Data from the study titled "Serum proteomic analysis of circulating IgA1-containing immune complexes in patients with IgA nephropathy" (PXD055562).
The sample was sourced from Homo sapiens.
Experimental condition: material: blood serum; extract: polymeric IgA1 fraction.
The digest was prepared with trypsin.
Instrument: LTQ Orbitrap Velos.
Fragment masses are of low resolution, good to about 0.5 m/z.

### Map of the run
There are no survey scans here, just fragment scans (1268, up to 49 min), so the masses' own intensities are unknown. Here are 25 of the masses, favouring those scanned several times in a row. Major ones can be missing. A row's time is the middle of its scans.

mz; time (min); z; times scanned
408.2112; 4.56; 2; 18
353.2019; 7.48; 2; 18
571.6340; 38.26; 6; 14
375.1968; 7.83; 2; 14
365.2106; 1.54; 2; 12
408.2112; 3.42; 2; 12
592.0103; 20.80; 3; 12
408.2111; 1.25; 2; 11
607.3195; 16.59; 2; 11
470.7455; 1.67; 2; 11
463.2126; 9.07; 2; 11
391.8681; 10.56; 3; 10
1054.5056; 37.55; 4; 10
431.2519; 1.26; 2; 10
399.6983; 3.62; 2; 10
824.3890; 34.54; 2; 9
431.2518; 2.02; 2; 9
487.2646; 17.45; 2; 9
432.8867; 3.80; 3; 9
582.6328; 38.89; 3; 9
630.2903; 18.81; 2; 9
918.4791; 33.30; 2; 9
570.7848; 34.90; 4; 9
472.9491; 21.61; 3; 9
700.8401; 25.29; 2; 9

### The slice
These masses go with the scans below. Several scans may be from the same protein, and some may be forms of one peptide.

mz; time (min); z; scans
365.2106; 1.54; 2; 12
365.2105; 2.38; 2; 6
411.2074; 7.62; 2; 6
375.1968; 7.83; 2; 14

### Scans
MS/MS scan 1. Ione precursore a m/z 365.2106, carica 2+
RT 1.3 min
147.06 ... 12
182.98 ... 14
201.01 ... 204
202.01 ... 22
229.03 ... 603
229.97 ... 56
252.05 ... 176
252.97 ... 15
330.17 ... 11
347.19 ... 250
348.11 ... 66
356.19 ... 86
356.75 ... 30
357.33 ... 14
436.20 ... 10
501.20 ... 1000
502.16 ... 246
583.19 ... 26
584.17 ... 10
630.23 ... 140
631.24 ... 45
Peptide matches: {"EVPGTVK": "80%"}
Source protein: Titin (TTN, Q8WZ42), if the peptide is right
Peaks accounted for: y1+ 147.06; a2+ 201.01; b2+ 229.03; y3+ 347.19; parent-H2O++ 356.19; y5+ 501.20; y5+ isotope 502.16; b6+ 583.19; b6+ isotope 584.17

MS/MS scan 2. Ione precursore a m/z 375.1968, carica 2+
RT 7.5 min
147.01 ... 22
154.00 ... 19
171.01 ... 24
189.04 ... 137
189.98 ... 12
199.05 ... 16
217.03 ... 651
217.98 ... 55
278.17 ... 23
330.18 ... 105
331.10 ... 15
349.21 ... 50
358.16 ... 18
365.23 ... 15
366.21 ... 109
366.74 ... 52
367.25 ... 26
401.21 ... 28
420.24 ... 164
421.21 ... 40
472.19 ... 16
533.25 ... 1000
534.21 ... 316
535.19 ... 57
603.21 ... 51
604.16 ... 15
Peptide matches: {"ESMIAAK": "50%"}
Source protein: Pre-mRNA-splicing factor SYF1 (XAB2, Q9HCS7), if the peptide is right
Peaks accounted for: y1+ 147.01; a2+ 189.04; b2-H2O+ 199.05; b2+ 217.03; b3-H2O+ 330.18; parent-H2O++ 366.21; y5+ 533.25; y5+ isotope 534.21

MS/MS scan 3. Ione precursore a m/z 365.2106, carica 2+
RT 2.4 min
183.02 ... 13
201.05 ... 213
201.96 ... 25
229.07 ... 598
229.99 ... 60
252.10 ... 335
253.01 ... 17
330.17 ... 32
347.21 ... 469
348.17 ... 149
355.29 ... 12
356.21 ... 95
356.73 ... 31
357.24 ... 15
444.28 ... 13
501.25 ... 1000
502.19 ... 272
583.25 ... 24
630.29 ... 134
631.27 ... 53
Peptide matches: {"EVPGTVK": "80%"}
Source protein: Titin (TTN, Q8WZ42), if the peptide is right
Peaks accounted for: a2+ 201.05; b2+ 229.07; y3-NH3+ 330.17; y3+ 347.21; parent-H2O++ 356.21; y5+ 501.25; y5+ isotope 502.19

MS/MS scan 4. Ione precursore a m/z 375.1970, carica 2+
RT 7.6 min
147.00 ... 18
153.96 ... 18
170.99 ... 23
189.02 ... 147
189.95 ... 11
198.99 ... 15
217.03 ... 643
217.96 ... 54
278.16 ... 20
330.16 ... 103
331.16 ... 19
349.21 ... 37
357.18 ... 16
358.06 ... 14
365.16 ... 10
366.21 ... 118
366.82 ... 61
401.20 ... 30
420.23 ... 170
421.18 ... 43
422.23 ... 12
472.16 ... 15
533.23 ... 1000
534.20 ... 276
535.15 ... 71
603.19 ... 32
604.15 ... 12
Peptide matches: {"ESMIAAK": "50%"}
Source protein: Pre-mRNA-splicing factor SYF1 (XAB2, Q9HCS7), if the peptide is right
Peaks accounted for: y1+ 147.00; a2+ 189.02; b2+ 217.03; b3-H2O+ 330.16; parent-H2O++ 366.21; y5+ 533.23; y5+ isotope 534.20; b6+ 603.19; b6+ isotope 604.15

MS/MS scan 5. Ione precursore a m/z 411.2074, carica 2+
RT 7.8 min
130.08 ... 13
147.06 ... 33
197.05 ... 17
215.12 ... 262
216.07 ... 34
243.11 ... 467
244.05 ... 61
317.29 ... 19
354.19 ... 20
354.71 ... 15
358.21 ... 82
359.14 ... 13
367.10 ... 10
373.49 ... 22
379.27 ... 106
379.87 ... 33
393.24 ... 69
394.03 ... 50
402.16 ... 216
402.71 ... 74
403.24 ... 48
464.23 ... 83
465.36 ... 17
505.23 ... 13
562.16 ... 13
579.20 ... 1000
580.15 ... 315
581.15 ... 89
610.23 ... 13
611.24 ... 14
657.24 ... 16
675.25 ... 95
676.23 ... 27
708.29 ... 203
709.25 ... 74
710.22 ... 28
Peptide matches: {"LEDM(ox)GLK": "99%"}
Source protein: Alpha-2-macroglobulin (A2M, P01023)
Peaks accounted for: y1+ 147.06; a2+ 215.12; b2+ 243.11; b3+ 358.21; b3+ isotope 359.14; parent-H2O++ 402.16; y4+ 464.23; y4+ isotope 465.36; y5+ 579.20; y5+ isotope 580.15; b6-H2O+ 657.24; b6+ 675.25; b6+ isotope 676.23; y6+ 708.29; y6+ isotope 709.25

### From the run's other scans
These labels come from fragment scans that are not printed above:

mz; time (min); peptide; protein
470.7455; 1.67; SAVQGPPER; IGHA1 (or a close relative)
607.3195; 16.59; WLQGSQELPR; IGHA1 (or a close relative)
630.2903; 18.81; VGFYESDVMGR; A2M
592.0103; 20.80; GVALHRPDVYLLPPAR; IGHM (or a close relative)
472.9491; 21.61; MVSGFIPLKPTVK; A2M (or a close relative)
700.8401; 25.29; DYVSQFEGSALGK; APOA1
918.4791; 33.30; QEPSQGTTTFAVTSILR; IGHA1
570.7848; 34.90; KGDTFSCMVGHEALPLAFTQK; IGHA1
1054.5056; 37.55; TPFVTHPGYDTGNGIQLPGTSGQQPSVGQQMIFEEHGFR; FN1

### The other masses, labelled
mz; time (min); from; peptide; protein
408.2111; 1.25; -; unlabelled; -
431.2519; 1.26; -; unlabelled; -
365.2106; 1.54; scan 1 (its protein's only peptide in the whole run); EVPGTVK (uncertain); TTN, if the peptide is right (rests on one peptide)
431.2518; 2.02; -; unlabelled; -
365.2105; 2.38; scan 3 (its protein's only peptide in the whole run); EVPGTVK (uncertain); TTN, if the peptide is right (rests on one peptide)
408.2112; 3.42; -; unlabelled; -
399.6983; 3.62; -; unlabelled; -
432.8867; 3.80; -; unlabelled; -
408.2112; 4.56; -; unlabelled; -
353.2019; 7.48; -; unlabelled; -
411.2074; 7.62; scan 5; LEDM(ox)GLK; A2M
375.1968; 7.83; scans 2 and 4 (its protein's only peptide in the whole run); ESMIAAK (uncertain); XAB2, if the peptide is right (rests on one peptide)
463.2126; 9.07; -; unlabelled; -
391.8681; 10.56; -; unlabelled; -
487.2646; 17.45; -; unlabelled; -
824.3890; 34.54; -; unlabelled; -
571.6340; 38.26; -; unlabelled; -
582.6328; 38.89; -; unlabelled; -